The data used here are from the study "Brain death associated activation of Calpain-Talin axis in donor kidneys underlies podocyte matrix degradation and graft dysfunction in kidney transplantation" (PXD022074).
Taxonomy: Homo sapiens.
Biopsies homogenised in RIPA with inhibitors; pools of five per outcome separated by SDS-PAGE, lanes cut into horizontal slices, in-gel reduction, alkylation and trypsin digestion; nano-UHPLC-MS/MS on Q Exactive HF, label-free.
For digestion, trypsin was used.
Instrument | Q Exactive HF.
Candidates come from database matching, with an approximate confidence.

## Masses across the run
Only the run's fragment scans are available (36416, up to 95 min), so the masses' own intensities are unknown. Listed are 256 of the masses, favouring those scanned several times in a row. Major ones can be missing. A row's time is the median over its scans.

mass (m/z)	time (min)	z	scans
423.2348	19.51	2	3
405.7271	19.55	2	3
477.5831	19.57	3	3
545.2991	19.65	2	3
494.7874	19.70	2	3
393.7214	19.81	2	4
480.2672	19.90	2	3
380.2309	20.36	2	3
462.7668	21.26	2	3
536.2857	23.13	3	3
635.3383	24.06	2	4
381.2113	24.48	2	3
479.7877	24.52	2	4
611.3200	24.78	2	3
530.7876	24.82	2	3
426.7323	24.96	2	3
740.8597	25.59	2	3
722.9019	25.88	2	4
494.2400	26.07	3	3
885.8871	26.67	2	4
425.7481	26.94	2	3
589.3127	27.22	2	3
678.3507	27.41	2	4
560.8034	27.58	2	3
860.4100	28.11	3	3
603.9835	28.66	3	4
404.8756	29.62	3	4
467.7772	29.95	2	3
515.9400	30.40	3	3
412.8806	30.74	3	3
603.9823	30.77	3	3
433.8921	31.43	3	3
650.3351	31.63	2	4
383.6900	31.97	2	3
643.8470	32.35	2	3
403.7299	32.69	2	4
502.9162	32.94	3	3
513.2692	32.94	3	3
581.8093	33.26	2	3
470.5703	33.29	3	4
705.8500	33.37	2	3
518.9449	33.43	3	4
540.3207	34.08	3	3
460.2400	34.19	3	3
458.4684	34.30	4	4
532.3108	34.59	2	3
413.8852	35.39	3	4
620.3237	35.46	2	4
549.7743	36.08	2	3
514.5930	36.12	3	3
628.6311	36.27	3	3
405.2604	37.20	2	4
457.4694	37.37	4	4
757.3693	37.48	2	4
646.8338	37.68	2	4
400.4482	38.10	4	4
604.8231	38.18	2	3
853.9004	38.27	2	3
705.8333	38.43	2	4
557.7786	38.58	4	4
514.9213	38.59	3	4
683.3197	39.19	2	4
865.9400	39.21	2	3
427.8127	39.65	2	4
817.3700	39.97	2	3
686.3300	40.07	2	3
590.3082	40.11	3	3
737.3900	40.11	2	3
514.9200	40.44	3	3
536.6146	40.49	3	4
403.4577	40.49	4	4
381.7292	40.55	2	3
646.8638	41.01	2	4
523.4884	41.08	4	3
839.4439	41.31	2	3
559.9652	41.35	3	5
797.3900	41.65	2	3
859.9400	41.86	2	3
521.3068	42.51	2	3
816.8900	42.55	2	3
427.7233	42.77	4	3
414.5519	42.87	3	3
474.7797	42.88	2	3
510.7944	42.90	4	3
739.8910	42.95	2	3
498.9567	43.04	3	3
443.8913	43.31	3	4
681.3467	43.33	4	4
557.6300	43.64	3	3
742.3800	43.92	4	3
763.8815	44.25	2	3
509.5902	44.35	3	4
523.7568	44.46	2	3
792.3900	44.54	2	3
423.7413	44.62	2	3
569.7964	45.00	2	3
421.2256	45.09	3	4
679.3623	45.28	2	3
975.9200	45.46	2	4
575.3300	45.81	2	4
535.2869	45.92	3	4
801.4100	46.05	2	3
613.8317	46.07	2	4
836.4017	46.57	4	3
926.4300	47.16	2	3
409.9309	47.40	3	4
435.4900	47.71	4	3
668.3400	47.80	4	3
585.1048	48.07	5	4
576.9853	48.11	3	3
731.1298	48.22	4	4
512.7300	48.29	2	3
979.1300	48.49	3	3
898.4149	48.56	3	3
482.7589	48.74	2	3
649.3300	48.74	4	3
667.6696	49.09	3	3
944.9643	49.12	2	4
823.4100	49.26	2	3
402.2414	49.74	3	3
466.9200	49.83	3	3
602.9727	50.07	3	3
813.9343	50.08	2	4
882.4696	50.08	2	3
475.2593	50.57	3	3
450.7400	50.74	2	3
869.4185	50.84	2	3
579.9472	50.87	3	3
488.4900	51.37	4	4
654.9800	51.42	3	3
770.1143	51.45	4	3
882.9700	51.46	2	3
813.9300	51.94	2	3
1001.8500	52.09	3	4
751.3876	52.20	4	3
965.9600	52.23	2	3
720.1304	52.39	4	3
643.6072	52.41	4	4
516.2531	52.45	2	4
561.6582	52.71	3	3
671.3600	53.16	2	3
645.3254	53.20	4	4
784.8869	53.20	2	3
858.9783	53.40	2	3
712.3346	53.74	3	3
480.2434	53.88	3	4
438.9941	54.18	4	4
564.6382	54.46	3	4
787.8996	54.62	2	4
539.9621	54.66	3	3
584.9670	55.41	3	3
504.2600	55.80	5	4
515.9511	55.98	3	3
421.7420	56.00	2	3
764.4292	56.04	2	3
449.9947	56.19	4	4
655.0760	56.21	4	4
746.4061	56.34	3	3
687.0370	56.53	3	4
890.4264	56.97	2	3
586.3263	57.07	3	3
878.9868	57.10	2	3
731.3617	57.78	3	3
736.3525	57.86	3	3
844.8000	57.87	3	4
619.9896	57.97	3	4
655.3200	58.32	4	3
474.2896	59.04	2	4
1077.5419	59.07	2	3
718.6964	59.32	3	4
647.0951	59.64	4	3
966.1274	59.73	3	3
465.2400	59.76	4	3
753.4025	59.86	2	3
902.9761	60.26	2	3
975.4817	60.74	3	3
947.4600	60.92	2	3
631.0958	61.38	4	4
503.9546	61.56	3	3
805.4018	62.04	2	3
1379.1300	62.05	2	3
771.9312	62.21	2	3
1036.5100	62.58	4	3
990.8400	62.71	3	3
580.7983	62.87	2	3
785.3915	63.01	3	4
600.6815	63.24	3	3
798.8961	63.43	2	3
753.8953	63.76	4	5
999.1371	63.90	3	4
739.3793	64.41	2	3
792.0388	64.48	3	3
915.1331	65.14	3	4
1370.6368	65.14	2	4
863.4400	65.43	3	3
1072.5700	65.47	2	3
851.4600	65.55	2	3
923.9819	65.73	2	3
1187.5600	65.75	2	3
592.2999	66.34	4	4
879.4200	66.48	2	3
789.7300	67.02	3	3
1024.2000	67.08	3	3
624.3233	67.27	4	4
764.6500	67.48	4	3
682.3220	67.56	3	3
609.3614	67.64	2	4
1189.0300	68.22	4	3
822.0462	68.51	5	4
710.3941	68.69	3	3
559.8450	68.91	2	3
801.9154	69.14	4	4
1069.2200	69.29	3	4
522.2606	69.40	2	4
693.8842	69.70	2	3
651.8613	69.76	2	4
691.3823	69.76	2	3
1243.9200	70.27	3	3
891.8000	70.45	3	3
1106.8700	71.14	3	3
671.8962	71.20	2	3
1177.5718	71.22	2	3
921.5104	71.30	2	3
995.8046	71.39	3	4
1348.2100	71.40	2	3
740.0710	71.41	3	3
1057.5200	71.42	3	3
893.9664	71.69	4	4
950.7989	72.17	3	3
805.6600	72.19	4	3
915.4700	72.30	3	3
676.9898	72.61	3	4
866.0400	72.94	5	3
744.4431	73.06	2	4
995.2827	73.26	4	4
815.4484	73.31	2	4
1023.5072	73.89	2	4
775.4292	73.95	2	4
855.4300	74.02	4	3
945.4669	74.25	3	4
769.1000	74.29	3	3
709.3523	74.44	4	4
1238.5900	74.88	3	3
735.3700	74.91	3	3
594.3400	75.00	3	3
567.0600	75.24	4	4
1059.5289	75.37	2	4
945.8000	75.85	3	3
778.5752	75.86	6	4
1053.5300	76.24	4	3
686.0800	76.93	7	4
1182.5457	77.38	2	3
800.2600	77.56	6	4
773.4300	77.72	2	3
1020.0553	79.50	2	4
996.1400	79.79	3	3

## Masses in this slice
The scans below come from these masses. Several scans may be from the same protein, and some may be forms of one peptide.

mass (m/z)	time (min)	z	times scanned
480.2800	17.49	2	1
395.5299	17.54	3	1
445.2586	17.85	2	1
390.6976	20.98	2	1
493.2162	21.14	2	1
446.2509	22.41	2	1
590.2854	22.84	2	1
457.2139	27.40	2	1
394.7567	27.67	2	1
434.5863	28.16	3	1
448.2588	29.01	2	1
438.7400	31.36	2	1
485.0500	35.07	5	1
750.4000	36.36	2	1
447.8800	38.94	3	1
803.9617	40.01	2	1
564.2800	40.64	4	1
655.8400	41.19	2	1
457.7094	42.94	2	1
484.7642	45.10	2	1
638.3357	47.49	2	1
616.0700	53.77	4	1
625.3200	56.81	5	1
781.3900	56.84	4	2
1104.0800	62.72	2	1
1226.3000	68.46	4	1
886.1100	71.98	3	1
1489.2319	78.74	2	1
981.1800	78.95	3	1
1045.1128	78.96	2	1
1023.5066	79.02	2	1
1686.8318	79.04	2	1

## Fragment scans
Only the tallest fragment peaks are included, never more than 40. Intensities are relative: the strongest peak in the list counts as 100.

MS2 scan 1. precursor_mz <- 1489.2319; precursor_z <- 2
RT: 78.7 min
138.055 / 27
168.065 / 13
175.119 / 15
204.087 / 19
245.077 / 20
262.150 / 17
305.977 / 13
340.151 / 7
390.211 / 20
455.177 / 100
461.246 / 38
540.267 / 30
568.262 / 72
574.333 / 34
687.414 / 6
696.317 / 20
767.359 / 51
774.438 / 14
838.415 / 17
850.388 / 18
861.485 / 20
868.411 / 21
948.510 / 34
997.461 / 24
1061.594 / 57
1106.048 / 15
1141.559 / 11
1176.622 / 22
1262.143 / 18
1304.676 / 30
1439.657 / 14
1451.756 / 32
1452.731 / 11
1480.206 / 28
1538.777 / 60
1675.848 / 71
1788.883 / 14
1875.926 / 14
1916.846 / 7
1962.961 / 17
Marked peaks: 175.12 [y1], 245.08 [int ED], 262.15 [y2], 340.15 [b3], 390.21 [y3], 455.18 [b4], 461.25 [y4], 540.27 [a5], 568.26 [b5], 574.33 [y5], 687.41 [y6], 696.32 [b6], 767.36 [b7], 774.44 [y7], 838.42 [y15++], 850.39 [b8-H2O], 861.49 [y8], 868.41 [b8], 948.51 [y9], 997.46 [b9-H2O], 1061.59 [y10], 1106.05 [y20++], 1141.56 [y21++], 1176.62 [y11], 1262.14 [y23++], 1304.68 [y12], 1439.66 [b13], 1451.76 [y13], 1480.21 [parent-H2O++], 1538.78 [y14], 1675.85 [y15], 1875.93 [y17], 1916.85 [b17], 1962.96 [y18]
Ranking:
1) (pyro)-QVEDLQATFSSIHSFQDLSSSILAQSR, probability 99%
Source protein: Perilipin-3 (PLIN3, O60664)

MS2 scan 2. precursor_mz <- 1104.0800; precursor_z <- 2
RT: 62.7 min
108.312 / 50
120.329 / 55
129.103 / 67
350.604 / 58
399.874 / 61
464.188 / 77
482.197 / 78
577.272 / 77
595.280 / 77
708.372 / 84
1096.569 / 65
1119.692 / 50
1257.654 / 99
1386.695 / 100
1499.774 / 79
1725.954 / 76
Marked peaks: 464.19 [b5-H2O], 482.20 [b5], 577.27 [b6-H2O], 595.28 [b6], 708.37 [b7], 1257.65 [y11], 1386.70 [y12], 1499.77 [y13], 1725.95 [y15]
Ranking:
1) (ac)-ASGHSLLLENAQQVVLVC(cam)AR, probability 90%
Source protein: Probable imidazolonepropionase (AMDHD1, Q96NU7)

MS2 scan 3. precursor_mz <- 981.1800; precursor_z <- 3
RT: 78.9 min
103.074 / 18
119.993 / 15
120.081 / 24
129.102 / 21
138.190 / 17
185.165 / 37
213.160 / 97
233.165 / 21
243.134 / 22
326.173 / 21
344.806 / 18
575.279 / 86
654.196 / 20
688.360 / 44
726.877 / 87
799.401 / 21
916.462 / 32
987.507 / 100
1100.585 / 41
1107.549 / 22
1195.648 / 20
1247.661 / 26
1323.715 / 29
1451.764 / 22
Marked peaks: 120.08 [imm. F], 129.10 [y1-H2O], 185.17 [a2], 213.16 [b2], 243.13 [int EL], 575.28 [y5], 688.36 [y6], 726.88 [b12++], 916.46 [y8], 987.51 [y9], 1100.59 [y10], 1195.65 [b10], 1247.66 [y11], 1323.72 [b11]
Ranking:
1) VLVEWLRDPSQELEFIADILNQDAK, probability 90%
Source protein: Protein farnesyltransferase/geranylgeranyltransferase type-1 subunit alpha (FNTA, P49354)

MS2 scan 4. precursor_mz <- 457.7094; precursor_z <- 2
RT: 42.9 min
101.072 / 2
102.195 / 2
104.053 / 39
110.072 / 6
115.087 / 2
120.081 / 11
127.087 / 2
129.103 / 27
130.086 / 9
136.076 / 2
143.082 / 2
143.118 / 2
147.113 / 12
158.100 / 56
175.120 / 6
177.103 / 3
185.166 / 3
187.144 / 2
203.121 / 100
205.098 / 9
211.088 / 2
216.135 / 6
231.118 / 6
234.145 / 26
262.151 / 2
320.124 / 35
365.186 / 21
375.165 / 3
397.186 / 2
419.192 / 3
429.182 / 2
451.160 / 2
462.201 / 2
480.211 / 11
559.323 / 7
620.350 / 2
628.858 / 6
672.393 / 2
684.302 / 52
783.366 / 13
Marked peaks: 104.05 [imm. M], 120.08 [imm. F], 129.10 [y1-H2O], 130.09 [y1-NH3], 147.11 [y1], 177.10 [int GF-CO], 203.12 [a2], 205.10 [int GF], 216.14 [y2-H2O], 231.12 [b2], 234.15 [y2], 320.12 [int GFD], 365.19 [y3], 419.19 [int VGFD], 462.20 [y4-H2O], 480.21 [y4], 684.30 [y6], 783.37 [y7]
Ranking:
1) MVGFDMSK, probability 99%
Source protein: Sterol carrier protein 2 (SCP2, P22307)

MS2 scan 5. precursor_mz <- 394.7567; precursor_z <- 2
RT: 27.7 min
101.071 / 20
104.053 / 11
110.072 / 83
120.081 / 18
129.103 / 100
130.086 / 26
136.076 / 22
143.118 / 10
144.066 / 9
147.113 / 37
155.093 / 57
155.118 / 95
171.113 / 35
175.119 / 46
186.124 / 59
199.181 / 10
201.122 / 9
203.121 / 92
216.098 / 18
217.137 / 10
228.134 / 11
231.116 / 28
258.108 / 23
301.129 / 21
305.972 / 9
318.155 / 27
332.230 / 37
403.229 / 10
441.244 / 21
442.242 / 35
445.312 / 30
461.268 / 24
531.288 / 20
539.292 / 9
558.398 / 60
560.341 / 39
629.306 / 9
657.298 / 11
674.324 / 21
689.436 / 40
Marked peaks: 104.05 [imm. M], 129.10 [y1-H2O], 130.09 [y1-NH3], 147.11 [y1], 203.12 [a2], 231.12 [b2], 332.23 [y3], 445.31 [y4], 558.40 [y5], 689.44 [y6]
Ranking:
1) VMLIGKK, probability 99%
Source protein: BAG family molecular chaperone regulator 1 (BAG1, Q99933)

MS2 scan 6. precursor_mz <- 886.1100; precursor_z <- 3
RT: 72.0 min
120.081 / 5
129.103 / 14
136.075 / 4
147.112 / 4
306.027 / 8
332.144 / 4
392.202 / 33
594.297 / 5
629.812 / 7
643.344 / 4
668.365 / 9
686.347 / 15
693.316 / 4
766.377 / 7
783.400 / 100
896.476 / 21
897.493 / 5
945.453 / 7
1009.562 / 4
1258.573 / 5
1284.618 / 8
Marked peaks: 120.08 [imm. F], 129.10 [y1-H2O], 136.08 [imm. Y], 147.11 [y1], 392.20 [y7++], 668.37 [y6], 766.38 [y7-NH3], 783.40 [y7], 945.45 [y16++]
Ranking:
1) GLGAKVHTFVVDC(cam)SNREDIYSSAK at M+3, probability 55%
2) none of these, probability 45%
Source protein: Estradiol 17-beta-dehydrogenase 11 (HSD17B11, Q8NBQ5), if the peptide is right

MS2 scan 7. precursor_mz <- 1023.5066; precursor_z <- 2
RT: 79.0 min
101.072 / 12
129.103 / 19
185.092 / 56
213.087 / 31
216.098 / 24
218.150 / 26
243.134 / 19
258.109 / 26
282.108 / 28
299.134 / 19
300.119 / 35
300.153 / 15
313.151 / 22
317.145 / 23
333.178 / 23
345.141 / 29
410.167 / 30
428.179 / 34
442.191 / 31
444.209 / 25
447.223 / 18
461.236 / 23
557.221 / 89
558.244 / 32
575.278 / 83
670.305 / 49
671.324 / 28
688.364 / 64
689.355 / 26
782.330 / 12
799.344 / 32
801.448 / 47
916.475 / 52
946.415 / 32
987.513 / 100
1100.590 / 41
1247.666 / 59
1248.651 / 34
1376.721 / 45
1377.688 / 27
Relative to scan 3, this peptide measures about 895.52 Da lighter. Shared peaks include scan 3's y5, y6, y8, y9, y10 and y11.
Marked peaks: 101.07 [imm. Q], 129.10 [y1-H2O], 185.09 [a2], 213.09 [b2], 216.10 [int SQ], 218.15 [y2], 243.13 [int EL], 258.11 [int QE], 282.11 [b3-H2O], 300.12 [b3], 300.15 [int IAD], 313.15 [int PSQ], 333.18 [y3], 345.14 [int SQE], 410.17 [b4-H2O], 428.18 [b4], 442.19 [int PSQE], 444.21 [y4-NH3], 447.22 [int FIAD], 461.24 [y4], 557.22 [b5], 575.28 [y5], 670.31 [b6], 688.36 [y6], 799.34 [b7], 801.45 [y7], 916.48 [y8], 946.42 [b8], 987.51 [y9], 1100.59 [y10], 1247.67 [y11], 1376.72 [y12]
Ranking:
1) DPSQELEFIADILNQDAK, probability 99%
Source protein: Protein farnesyltransferase/geranylgeranyltransferase type-1 subunit alpha (FNTA, P49354)

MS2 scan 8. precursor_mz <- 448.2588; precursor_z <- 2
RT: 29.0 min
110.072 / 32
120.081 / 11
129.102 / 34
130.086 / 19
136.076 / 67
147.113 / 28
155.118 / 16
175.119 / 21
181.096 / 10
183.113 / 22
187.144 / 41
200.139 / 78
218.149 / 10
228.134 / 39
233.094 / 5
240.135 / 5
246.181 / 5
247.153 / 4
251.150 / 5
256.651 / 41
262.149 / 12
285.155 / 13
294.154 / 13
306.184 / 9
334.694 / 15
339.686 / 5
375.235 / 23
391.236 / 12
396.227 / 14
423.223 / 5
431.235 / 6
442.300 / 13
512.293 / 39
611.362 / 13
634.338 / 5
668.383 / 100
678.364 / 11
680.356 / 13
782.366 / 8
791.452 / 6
Marked peaks: 110.07 [imm. H], 175.12 [y1], 200.14 [a2], 228.13 [b2], 251.15 [int HI], 256.65 [y4++], 262.15 [y2], 285.16 [b3], 294.15 [int GVH], 306.18 [y5++], 334.69 [y6++], 375.24 [y3], 391.24 [y7++], 512.29 [y4], 611.36 [y5], 668.38 [y6]
Ranking:
1) NLGVHISR, probability 99%
Source protein: Stromal membrane-associated protein 2 (SMAP2, Q8WU79) (or a close relative)

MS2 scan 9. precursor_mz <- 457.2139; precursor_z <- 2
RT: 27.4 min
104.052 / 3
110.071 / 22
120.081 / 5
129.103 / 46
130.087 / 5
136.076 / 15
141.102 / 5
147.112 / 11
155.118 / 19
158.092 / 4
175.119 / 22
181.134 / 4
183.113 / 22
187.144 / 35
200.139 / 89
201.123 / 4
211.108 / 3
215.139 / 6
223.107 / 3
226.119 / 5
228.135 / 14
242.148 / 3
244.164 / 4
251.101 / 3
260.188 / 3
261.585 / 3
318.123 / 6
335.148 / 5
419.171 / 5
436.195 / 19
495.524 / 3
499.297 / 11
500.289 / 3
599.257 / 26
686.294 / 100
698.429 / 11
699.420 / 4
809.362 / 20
Marked peaks: 136.08 [imm. Y], 158.09 [y1-NH3], 175.12 [y1], 183.11 [int LS-H2O], 200.14 [a2], 201.12 [int LS], 211.11 [b2-NH3], 223.11 [int SY-CO], 228.14 [b2], 251.10 [int SY], 318.12 [y2-NH3], 335.15 [y2], 419.17 [y3-NH3], 436.20 [y3], 599.26 [y4], 686.29 [y5]
Ranking:
1) NLSYTC(cam)R, probability 99%
Source protein: COUP transcription factor 2 (NR2F2, P24468) (or a close relative)

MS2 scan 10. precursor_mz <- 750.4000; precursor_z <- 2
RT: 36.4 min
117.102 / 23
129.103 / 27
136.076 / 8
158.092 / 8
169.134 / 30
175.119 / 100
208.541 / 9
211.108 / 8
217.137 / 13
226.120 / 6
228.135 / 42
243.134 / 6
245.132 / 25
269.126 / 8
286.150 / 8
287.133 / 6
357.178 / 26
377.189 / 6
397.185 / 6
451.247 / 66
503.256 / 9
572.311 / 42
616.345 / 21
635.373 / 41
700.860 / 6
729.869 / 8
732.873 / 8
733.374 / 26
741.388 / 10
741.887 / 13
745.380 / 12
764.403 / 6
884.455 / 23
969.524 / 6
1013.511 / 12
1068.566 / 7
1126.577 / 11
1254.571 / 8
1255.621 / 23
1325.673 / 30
Marked peaks: 158.09 [y1-NH3], 175.12 [y1], 211.11 [b2-NH3], 228.14 [b2], 243.13 [int EL], 286.15 [y2-H2O], 287.13 [y2-NH3], 357.18 [b3], 451.25 [y7++], 503.26 [y4], 572.31 [y9++], 616.35 [y5], 700.86 [y11++], 741.39 [parent-H2O++], 741.89 [parent-NH3++], 745.38 [y6], 884.46 [b7], 1013.51 [y8-NH3], 1068.57 [b9], 1126.58 [y9-NH3], 1255.62 [y10-NH3], 1325.67 [b11]
Ranking:
1) VQELERELAQER, probability 90%
Source protein: Ubiquitin-like modifier-activating enzyme 5 (UBA5, Q9GZZ9)

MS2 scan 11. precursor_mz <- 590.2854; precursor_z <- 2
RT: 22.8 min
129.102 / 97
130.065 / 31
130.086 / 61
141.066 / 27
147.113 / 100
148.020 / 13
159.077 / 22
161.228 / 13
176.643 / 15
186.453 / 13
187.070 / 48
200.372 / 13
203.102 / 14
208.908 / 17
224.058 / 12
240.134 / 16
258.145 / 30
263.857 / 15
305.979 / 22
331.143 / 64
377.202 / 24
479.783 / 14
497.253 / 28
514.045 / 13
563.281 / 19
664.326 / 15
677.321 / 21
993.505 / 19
Marked peaks: 129.10 [y1-H2O], 130.09 [y1-NH3], 147.11 [y1], 159.08 [a2], 187.07 [b2], 258.15 [y2-H2O], 377.20 [y3], 497.25 [y8++], 563.28 [y4], 677.32 [y5], 993.51 [y8]
Ranking:
1) ADSTKNWTEK, probability 99%
Source protein: Endophilin-B2 (SH3GLB2, Q9NR46)

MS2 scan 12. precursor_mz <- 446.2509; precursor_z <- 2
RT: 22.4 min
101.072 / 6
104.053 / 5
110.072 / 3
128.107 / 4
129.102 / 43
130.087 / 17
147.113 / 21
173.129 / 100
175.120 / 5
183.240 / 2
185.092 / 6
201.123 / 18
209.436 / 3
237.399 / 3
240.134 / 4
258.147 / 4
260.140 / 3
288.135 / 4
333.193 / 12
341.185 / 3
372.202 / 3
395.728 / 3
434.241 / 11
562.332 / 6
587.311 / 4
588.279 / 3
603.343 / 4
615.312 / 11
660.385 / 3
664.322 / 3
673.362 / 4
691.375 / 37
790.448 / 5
Marked peaks: 129.10 [y1-H2O], 130.09 [y1-NH3], 147.11 [y1], 173.13 [a2], 201.12 [b2], 240.13 [int EK-H2O], 258.15 [int EK], 260.14 [int TW-CO], 288.14 [int TW], 333.19 [y2], 395.73 [y6++], 434.24 [y3], 562.33 [y4], 673.36 [y5-H2O], 691.38 [y5], 790.45 [y6]
Ranking:
1) TVEKTWK, probability 99%
Source protein: Sulfide:quinone oxidoreductase, mitochondrial (SQOR, Q9Y6N5) (or a close relative)

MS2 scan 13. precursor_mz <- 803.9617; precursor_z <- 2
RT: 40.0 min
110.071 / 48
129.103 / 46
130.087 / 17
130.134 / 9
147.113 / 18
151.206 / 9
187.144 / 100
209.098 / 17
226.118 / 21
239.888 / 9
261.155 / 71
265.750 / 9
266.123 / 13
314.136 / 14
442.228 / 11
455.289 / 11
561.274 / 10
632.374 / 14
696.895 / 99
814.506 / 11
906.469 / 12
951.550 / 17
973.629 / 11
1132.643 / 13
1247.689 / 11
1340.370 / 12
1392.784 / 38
Marked peaks: 110.07 [imm. H], 129.10 [y1-H2O], 130.09 [y1-NH3], 147.11 [y1], 187.14 [a2], 261.16 [y2], 314.14 [int PTD], 442.23 [int PTDK], 455.29 [int DLLI], 696.90 [y12++], 814.51 [y7], 951.55 [y8], 1392.78 [y12]
Ranking:
1) TIPTDKHVDLLINK, probability 90%
Source protein: Sterol carrier protein 2 (SCP2, P22307)

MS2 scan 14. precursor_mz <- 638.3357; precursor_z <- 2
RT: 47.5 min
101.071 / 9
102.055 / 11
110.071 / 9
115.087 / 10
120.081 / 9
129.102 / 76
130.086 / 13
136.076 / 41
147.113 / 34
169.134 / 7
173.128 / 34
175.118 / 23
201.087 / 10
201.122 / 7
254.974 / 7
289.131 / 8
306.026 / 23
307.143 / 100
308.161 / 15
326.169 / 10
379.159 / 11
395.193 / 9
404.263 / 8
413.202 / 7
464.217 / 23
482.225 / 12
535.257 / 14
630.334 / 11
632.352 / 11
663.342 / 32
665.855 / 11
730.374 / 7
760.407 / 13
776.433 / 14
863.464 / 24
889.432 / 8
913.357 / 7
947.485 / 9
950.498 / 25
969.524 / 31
Marked peaks: 101.07 [imm. Q], 129.10 [y1-H2O], 130.09 [y1-NH3], 147.11 [y1], 173.13 [int LS-CO], 201.12 [int LS], 289.13 [y2-H2O], 307.14 [y2], 308.16 [b3-H2O], 326.17 [b3], 395.19 [b4-H2O], 413.20 [b4], 482.23 [b5-H2O], 535.26 [y4], 663.34 [y5], 776.43 [y6], 863.46 [y7], 950.50 [y8], 969.52 [b9]
Ranking:
1) (pyro)-QTLSSLKLDC(cam)K, probability 99%
Source protein: N-acylneuraminate cytidylyltransferase (CMAS, Q8NFW8)

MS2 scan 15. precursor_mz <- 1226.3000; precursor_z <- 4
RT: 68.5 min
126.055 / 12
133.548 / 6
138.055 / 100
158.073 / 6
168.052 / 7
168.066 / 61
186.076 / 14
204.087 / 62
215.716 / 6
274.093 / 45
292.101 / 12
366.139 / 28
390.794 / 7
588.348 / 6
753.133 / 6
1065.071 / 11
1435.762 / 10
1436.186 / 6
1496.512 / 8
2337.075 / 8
Marked peaks: none
Ranking: no reliable match

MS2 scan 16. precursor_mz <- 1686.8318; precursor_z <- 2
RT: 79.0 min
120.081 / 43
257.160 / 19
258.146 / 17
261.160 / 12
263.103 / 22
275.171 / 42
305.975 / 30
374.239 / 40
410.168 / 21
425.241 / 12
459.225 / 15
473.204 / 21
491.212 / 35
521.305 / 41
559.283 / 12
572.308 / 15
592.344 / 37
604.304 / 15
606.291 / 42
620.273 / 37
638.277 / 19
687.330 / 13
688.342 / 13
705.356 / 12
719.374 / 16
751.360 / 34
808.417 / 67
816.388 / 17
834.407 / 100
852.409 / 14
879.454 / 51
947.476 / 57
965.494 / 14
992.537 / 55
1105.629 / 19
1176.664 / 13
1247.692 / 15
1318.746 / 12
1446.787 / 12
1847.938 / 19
Marked peaks: 120.08 [imm. F], 257.16 [y2-H2O], 258.15 [y2-NH3], 261.16 [int FL], 263.10 [int FD], 275.17 [y2], 374.24 [y3], 410.17 [int FDF], 473.20 [b4-H2O], 491.21 [b4], 521.31 [y4], 592.34 [y5], 620.27 [b5-H2O], 638.28 [b5], 751.36 [b6], 808.42 [y7], 834.41 [b7-H2O], 852.41 [b7], 879.45 [y8], 947.48 [b8-H2O], 965.49 [b8], 992.54 [y9], 1105.63 [y10], 1176.66 [y11], 1247.69 [y12], 1318.75 [y13], 1446.79 [y15]
Ranking:
1) EVFDFLTILQC(cam)C(cam)PTSDGAAAAILASEAFVQK, probability 99%
Source protein: Sterol carrier protein 2 (SCP2, P22307)

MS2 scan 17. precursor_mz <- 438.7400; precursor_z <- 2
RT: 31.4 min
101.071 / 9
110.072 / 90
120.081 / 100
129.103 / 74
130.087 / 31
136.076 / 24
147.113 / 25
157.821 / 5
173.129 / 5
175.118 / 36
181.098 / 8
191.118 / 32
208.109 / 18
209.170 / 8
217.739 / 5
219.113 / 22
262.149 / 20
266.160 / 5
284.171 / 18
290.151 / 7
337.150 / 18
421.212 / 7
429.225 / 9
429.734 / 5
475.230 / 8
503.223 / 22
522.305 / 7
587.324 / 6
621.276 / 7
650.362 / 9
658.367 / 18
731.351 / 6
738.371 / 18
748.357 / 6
Marked peaks: 110.07 [imm. H], 120.08 [imm. F], 129.10 [y1-H2O], 130.09 [y1-NH3], 147.11 [y1], 191.12 [a2], 219.11 [b2], 266.16 [y2-H2O], 284.17 [y2], 290.15 [b3], 429.73 [parent-H2O++], 587.32 [y5], 658.37 [y6]
Ranking:
1) FAAVGFHK, probability 95%
Source protein: Estradiol 17-beta-dehydrogenase 11 (HSD17B11, Q8NBQ5)

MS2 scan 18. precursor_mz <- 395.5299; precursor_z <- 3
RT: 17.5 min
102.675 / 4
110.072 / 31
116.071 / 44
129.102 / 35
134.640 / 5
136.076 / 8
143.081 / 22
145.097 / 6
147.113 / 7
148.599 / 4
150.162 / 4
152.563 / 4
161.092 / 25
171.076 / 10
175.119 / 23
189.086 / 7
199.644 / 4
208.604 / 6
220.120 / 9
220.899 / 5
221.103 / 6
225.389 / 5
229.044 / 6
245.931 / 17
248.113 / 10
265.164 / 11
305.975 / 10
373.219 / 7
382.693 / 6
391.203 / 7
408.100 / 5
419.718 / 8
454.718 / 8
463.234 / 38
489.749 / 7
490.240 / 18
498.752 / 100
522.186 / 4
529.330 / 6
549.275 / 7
Marked peaks: 110.07 [imm. H], 161.09 [a2], 171.08 [b2-H2O], 175.12 [y1], 189.09 [b2], 265.16 [y4++], 373.22 [y3], 382.69 [y6-NH3++], 391.20 [y6++], 419.72 [y7++], 454.72 [y8-NH3++], 463.23 [y8++], 489.75 [y9-H2O++], 490.24 [y9-NH3++], 498.75 [y9++], 549.28 [y10++]
Ranking:
1) STASGHDRPTR, probability 99%
Source protein: BAG family molecular chaperone regulator 1 (BAG1, Q99933)

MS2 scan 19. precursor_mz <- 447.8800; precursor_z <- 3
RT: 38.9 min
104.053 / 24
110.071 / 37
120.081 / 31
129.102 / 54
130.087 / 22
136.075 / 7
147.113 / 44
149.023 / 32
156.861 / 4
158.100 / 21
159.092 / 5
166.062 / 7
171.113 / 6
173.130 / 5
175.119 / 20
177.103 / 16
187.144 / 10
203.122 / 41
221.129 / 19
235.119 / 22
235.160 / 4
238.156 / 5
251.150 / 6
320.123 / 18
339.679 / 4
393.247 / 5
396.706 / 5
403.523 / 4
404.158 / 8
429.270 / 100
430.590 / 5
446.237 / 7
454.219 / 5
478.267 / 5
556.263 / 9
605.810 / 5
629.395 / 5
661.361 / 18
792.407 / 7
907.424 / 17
Compared with scan 4, this peptide measures about 427.21 Da heavier. Shifted by that mass: scan 4's y2 to 661.36 (y6 here), y3 to 792.41 (y7 here), y4 to 907.42 (y8 here).
Marked peaks: 104.05 [imm. M], 120.08 [imm. F], 175.12 [y1], 203.12 [a2], 320.12 [int GFD], 396.71 [y7++], 446.24 [y4], 454.22 [y8++], 556.26 [y10++], 661.36 [y6], 792.41 [y7], 907.42 [y8]
Ranking:
1) MVGFDMSKEAAR, probability 99%
Source protein: Sterol carrier protein 2 (SCP2, P22307)

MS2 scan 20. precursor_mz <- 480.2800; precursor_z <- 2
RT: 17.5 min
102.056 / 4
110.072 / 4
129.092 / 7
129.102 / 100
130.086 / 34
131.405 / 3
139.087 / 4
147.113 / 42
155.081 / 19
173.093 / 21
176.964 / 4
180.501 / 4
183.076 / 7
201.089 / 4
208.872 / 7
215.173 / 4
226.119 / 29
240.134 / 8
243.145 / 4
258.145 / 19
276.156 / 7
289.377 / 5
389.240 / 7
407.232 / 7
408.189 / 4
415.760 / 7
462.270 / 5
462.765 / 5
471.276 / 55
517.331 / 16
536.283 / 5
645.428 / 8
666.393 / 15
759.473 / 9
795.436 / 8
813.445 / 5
Marked peaks: 102.06 [a1], 129.10 [y1-H2O], 130.09 [y1-NH3], 147.11 [y1], 173.09 [a2], 183.08 [b2-H2O], 201.09 [b2], 243.15 [int NK], 258.15 [y2-H2O], 276.16 [y2], 389.24 [y3], 407.23 [b7++], 415.76 [y7++], 471.28 [parent-H2O++], 517.33 [y4], 645.43 [y5], 666.39 [b6-H2O], 759.47 [y6], 795.44 [b7-H2O], 813.45 [b7]
Ranking:
1) EANKKIEK, probability 99%
Source protein: Guanine nucleotide-binding protein G(s) subunit alpha isoforms short (GNAS, P63092) (or a close relative)

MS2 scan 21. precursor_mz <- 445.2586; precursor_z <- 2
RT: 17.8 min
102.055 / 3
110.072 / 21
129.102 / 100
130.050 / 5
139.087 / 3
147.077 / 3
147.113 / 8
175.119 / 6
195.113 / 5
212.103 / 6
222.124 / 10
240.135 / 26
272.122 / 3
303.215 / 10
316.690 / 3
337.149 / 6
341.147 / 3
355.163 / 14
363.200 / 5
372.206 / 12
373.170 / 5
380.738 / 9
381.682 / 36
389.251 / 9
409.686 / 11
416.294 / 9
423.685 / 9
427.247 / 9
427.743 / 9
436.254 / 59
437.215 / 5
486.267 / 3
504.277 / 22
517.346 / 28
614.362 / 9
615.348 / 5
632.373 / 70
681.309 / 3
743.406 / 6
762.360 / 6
Marked peaks: 102.06 [a1], 129.10 [y1-H2O], 147.11 [y1], 240.14 [b2-H2O], 303.22 [y2], 316.69 [y5++], 355.16 [b3-H2O], 363.20 [b6-H2O++], 372.21 [b6++], 373.17 [b3], 380.74 [y6++], 416.29 [y3], 436.25 [parent-H2O++], 486.27 [int DTIR], 517.35 [y4], 614.36 [y5-H2O], 615.35 [y5-NH3], 632.37 [y5], 743.41 [b6]
Ranking:
1) EKDTIRK, probability 99%
Source protein: Protein farnesyltransferase/geranylgeranyltransferase type-1 subunit alpha (FNTA, P49354)

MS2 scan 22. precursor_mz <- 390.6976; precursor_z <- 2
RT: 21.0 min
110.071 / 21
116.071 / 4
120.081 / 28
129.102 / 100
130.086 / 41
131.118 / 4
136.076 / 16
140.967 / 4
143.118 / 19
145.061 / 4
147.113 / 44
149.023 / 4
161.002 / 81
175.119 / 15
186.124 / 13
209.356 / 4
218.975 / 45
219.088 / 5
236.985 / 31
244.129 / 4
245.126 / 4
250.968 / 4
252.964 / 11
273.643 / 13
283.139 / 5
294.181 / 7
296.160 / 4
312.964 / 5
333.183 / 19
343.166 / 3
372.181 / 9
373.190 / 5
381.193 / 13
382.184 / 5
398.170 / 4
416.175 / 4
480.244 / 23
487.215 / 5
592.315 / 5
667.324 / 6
Marked peaks: 120.08 [imm. F], 129.10 [y1-H2O], 130.09 [y1-NH3], 145.06 [a2], 147.11 [y1], 283.14 [b3-H2O], 294.18 [y2], 296.16 [y5-NH3++], 333.18 [y6++], 382.18 [parent-NH3++], 398.17 [b4-H2O], 416.18 [b4], 480.24 [y4], 487.22 [b5]
Ranking:
1) DGKDAFK, probability 99%
Source protein: Filamin-binding LIM protein 1 (FBLIM1, Q8WUP2)

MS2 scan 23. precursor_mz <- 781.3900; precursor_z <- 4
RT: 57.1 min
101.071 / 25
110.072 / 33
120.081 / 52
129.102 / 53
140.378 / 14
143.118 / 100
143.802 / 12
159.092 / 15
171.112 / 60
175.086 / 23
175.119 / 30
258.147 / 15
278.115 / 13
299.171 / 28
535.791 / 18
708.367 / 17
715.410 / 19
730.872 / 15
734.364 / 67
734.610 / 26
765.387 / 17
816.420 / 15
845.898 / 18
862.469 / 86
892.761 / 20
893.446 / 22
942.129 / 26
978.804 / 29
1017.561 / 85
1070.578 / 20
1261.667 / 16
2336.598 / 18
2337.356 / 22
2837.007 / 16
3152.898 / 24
Marked peaks: 101.07 [imm. Q], 110.07 [imm. H], 120.08 [imm. F], 143.12 [a2], 171.11 [b2], 175.12 [y1], 258.15 [int EK], 299.17 [b3], 535.79 [y9++], 715.41 [y6], 862.47 [y7], 1070.58 [y9]
Ranking:
1) AVQFTEEKFGQAEKTELDAHFENLLAR at M+1, probability 65%
2) AVQFTEEKFGQ(deam)AEKTELDAHFENLLAR, probability 25%
Source protein: Endophilin-B2 (SH3GLB2, Q9NR46)

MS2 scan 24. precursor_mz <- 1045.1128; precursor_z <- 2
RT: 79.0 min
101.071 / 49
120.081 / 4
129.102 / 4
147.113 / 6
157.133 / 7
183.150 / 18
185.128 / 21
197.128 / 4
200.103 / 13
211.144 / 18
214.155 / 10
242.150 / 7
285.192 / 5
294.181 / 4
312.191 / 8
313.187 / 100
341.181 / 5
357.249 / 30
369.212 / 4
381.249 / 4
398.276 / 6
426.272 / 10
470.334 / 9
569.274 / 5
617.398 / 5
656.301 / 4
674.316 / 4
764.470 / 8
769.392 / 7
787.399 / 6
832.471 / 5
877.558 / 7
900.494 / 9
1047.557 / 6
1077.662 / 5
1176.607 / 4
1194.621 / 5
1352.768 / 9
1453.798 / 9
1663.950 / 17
Marked peaks: 101.07 [imm. Q], 120.08 [imm. F], 129.10 [y1-H2O], 147.11 [y1], 157.13 [a2], 183.15 [int LP-CO], 185.13 [b2], 200.10 [int AQ], 211.14 [int LP], 214.16 [int QL-CO], 242.15 [int QL], 285.19 [a3], 294.18 [int PLT-H2O], 312.19 [int PLT], 313.19 [b3], 357.25 [y3], 369.21 [int PLTG], 398.28 [a4], 426.27 [b4], 470.33 [y4], 617.40 [y5], 764.47 [y6], 832.47 [y15++], 877.56 [y7], 1077.66 [y9], 1352.77 [y12], 1453.80 [y13], 1663.95 [y15]
Ranking:
1) IAQLPLTGSMSIIFFLPLK, probability 99%
Source protein: Pigment epithelium-derived factor (SERPINF1, P36955)

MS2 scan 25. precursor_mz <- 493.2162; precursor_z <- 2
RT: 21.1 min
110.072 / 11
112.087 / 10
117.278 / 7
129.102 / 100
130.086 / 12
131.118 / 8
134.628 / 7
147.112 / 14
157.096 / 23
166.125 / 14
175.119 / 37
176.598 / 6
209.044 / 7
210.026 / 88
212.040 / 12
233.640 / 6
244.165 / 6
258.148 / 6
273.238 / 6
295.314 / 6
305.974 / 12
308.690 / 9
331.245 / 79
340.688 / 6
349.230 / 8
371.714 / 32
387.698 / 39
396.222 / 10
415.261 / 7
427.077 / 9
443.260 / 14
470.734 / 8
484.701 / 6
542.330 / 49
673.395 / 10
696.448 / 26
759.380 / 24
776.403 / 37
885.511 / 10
Marked peaks: none
Ranking: no reliable match

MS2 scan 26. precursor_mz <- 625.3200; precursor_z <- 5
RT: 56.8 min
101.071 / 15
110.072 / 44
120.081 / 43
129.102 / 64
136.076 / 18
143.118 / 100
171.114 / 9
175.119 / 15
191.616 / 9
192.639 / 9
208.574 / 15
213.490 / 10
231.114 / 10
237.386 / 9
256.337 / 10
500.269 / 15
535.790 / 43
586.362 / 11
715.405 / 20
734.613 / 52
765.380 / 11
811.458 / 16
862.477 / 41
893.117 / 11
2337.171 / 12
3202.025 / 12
Marked peaks: 101.07 [imm. Q], 110.07 [imm. H], 120.08 [imm. F], 143.12 [a2], 171.11 [b2], 175.12 [y1], 500.27 [y8++], 535.79 [y9++], 586.36 [y5], 715.41 [y6], 862.48 [y7]
Ranking:
1) AVQFTEEKFGQAEKTELDAHFENLLAR at M+1, probability 85%
2) none of these, probability 15%
Source protein: Endophilin-B2 (SH3GLB2, Q9NR46)

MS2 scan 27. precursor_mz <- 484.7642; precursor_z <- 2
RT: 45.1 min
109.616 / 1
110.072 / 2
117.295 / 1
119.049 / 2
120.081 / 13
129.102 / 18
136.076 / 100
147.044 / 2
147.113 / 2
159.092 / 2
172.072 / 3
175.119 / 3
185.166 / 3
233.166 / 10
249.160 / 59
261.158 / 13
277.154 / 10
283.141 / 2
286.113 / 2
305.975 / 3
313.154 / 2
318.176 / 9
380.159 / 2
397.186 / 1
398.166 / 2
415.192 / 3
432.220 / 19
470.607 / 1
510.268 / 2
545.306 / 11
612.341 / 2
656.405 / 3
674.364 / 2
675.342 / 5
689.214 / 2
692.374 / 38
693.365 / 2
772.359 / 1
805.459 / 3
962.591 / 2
Marked peaks: 120.08 [imm. F], 129.10 [y1-H2O], 136.08 [imm. Y], 147.11 [y1], 172.07 [int NG], 249.16 [a2], 261.16 [y2], 277.15 [b2], 286.11 [int NGN], 318.18 [y3], 415.19 [y4-NH3], 432.22 [y4], 545.31 [y5], 675.34 [y6-NH3], 692.37 [y6], 805.46 [y7]
Ranking:
1) YLFLNGNK, probability 99%
Source protein: Leucine-rich alpha-2-glycoprotein (LRG1, P02750)

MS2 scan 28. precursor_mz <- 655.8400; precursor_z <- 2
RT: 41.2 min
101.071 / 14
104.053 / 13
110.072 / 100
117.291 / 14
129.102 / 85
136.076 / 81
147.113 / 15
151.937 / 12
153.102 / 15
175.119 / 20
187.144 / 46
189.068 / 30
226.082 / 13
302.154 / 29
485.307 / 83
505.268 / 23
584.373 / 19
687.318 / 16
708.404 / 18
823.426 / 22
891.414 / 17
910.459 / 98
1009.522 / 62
Marked peaks: 104.05 [imm. M], 136.08 [imm. Y], 175.12 [y1], 189.07 [b2], 302.15 [b3], 505.27 [y8++], 708.40 [y5], 823.43 [y6], 910.46 [y7], 1009.52 [y8]
Ranking:
1) MGIVSDYEKIR, probability 99%
Source protein: Ubiquitin-like modifier-activating enzyme 5 (UBA5, Q9GZZ9)

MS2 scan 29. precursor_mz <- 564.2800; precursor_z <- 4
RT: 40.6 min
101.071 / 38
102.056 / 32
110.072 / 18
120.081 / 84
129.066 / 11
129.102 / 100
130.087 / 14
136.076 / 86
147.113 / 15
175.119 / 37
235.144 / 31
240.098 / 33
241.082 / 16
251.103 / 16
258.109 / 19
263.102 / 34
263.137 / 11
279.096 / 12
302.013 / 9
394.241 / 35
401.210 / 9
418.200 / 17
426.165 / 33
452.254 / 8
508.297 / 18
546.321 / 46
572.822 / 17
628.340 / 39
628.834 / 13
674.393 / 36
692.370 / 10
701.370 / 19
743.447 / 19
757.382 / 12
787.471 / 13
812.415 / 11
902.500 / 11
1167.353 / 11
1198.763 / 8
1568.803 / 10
Marked peaks: 101.07 [imm. Q], 102.06 [imm. E], 120.08 [imm. F], 136.08 [imm. Y], 175.12 [y1], 235.14 [int YV-CO], 240.10 [int QE-H2O], 251.10 [int DY-CO], 258.11 [int QE], 263.10 [b2], 263.14 [int YV], 279.10 [int DY], 394.24 [y6++], 418.20 [y3], 426.17 [b3], 508.30 [y8++], 572.82 [y9++], 628.34 [y10-NH3++], 674.39 [y5], 692.37 [y11-H2O++], 701.37 [y11++], 787.47 [y6], 902.50 [y7]
Ranking:
1) FDYVAQQEQELDIKKNER at M+1, probability 40%
2) FDYVAQQ(deam)EQELDIKKNER, probability 30%
3) FDYVAQ(deam)QEQELDIKKNER, probability 30%
Source protein: SH2/SH3 adapter protein NCK1 (NCK1, P16333)

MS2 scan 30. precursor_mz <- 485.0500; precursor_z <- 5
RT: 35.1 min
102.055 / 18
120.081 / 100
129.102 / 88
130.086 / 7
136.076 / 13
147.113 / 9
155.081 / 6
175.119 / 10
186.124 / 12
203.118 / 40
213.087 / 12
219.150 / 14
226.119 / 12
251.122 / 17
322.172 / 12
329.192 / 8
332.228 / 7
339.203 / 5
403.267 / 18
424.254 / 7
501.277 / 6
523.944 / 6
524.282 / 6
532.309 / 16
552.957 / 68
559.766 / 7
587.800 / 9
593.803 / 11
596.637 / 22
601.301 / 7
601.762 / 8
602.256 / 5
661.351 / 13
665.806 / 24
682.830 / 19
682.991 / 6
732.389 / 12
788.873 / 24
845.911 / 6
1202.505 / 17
Marked peaks: 102.06 [imm. E], 120.08 [imm. F], 129.10 [y1-H2O], 130.09 [y1-NH3], 136.08 [imm. Y], 147.11 [y1], 219.15 [a2], 226.12 [int PGA], 322.17 [y6-H2O++], 332.23 [y3], 403.27 [y4], 532.31 [y5], 601.30 [b11++], 661.35 [y6], 682.83 [b12++], 682.99 [y19+++], 732.39 [y7], 788.87 [b14++]
Ranking:
1) FVKPGAENSRDYPDLAEEAGKK, probability 90%
Source protein: Sterol carrier protein 2 (SCP2, P22307)

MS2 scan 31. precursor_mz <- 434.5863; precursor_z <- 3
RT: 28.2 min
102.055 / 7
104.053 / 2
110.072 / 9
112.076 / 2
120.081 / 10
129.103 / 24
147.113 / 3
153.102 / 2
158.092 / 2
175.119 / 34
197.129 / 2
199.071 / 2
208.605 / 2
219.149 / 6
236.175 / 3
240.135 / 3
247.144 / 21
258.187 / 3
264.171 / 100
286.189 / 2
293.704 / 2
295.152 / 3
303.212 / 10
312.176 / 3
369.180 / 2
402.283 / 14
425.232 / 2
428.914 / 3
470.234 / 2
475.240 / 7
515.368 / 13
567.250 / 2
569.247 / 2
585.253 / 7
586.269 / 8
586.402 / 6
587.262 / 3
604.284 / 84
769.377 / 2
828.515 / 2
Marked peaks: 102.06 [a1], 158.09 [y1-NH3], 175.12 [y1], 199.07 [b2-H2O], 258.19 [y4++], 286.19 [y2-NH3], 293.70 [y5++], 303.21 [y2], 402.28 [y3], 428.91 [parent-NH3+++], 515.37 [y4], 585.25 [b5-H2O], 586.40 [y5], 769.38 [b7-H2O], 828.52 [y7]
Ranking:
1) ESEKELALVKR, probability 99%
Source protein: Cation-dependent mannose-6-phosphate receptor (M6PR, P20645)

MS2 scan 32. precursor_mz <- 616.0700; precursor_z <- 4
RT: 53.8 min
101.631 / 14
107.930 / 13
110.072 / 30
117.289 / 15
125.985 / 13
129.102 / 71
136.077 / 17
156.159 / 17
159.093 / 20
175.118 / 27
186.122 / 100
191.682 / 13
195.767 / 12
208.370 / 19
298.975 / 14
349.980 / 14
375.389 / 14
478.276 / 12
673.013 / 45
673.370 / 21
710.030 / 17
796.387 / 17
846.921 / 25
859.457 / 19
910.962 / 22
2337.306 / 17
Marked peaks: 110.07 [imm. H], 159.09 [imm. W], 175.12 [y1], 186.12 [a2], 673.01 [y16+++], 673.37 [y5], 796.39 [y12++], 846.92 [y13++], 859.46 [y6], 910.96 [y14++]
Ranking:
1) NVTEPVKTLEEHSHWVWNVR at M+1, probability 85%
2) none of these, probability 15%
Source protein: EARP and GARP complex-interacting protein 1 (EIPR1, Q53HC9)

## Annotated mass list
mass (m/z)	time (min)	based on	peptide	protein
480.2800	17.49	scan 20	EANKKIEK	GNAS (or a close relative)
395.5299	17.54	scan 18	STASGHDRPTR	BAG1
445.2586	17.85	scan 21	EKDTIRK	FNTA
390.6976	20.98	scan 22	DGKDAFK	FBLIM1
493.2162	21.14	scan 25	no label	-
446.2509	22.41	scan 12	TVEKTWK	SQOR (or a close relative)
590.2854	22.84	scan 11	ADSTKNWTEK	SH3GLB2
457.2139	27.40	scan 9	NLSYTC(cam)R	NR2F2 (or a close relative)
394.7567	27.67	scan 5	VMLIGKK	BAG1
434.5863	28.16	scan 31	ESEKELALVKR	M6PR
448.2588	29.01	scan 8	NLGVHISR	SMAP2 (or a close relative)
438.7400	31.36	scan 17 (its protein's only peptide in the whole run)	FAAVGFHK	HSD17B11 (rests on one peptide)
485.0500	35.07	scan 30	FVKPGAENSRDYPDLAEEAGKK	SCP2
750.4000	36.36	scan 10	VQELERELAQER	UBA5
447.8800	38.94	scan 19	MVGFDMSKEAAR	SCP2
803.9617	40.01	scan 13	TIPTDKHVDLLINK	SCP2
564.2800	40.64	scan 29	FDYVAQQEQELDIKKNER at M+1 (uncertain)	NCK1
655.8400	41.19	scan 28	MGIVSDYEKIR	UBA5
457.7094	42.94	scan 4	MVGFDMSK	SCP2
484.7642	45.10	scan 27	YLFLNGNK	LRG1
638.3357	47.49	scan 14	(pyro)-QTLSSLKLDC(cam)K	CMAS
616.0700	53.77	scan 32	NVTEPVKTLEEHSHWVWNVR at M+1	EIPR1
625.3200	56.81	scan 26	AVQFTEEKFGQAEKTELDAHFENLLAR at M+1	SH3GLB2
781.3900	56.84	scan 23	AVQFTEEKFGQAEKTELDAHFENLLAR at M+1 (uncertain)	SH3GLB2
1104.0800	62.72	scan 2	(ac)-ASGHSLLLENAQQVVLVC(cam)AR	AMDHD1
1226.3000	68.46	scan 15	no label	-
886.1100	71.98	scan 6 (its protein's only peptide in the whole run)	GLGAKVHTFVVDC(cam)SNREDIYSSAK at M+3 (uncertain)	HSD17B11, if the peptide is right (rests on one peptide)
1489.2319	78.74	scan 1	(pyro)-QVEDLQATFSSIHSFQDLSSSILAQSR	PLIN3
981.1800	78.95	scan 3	VLVEWLRDPSQELEFIADILNQDAK	FNTA
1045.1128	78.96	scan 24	IAQLPLTGSMSIIFFLPLK	SERPINF1
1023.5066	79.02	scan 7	DPSQELEFIADILNQDAK	FNTA
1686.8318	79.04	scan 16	EVFDFLTILQC(cam)C(cam)PTSDGAAAAILASEAFVQK	SCP2

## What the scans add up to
- Scans 3, 7 and 21: 3 peptides of Protein farnesyltransferase/geranylgeranyltransferase type-1 subunit alpha (FNTA, P49354). These scans cover residues 174-198 and 347-353 of its 379 residues.
- Scans 4, 13, 16, 19 and 30: 5 peptides of Sterol carrier protein 2 (SCP2, P22307). These scans cover residues 24-45, 137-150, 214-244 and 275-286 of its 547 residues.
- Scans 5 and 18: 2 peptides of BAG family molecular chaperone regulator 1 (BAG1, Q99933). These scans cover residues 51-61 and 215-221 of its 345 residues.
- Scans 10 and 28: 2 peptides of Ubiquitin-like modifier-activating enzyme 5 (UBA5, Q9GZZ9). These scans cover residues 12-23 and 62-72 of its 404 residues.
- Scans 11, 23 and 26: 2 peptides of Endophilin-B2 (SH3GLB2, Q9NR46). These scans cover residues 19-55 of its 395 residues.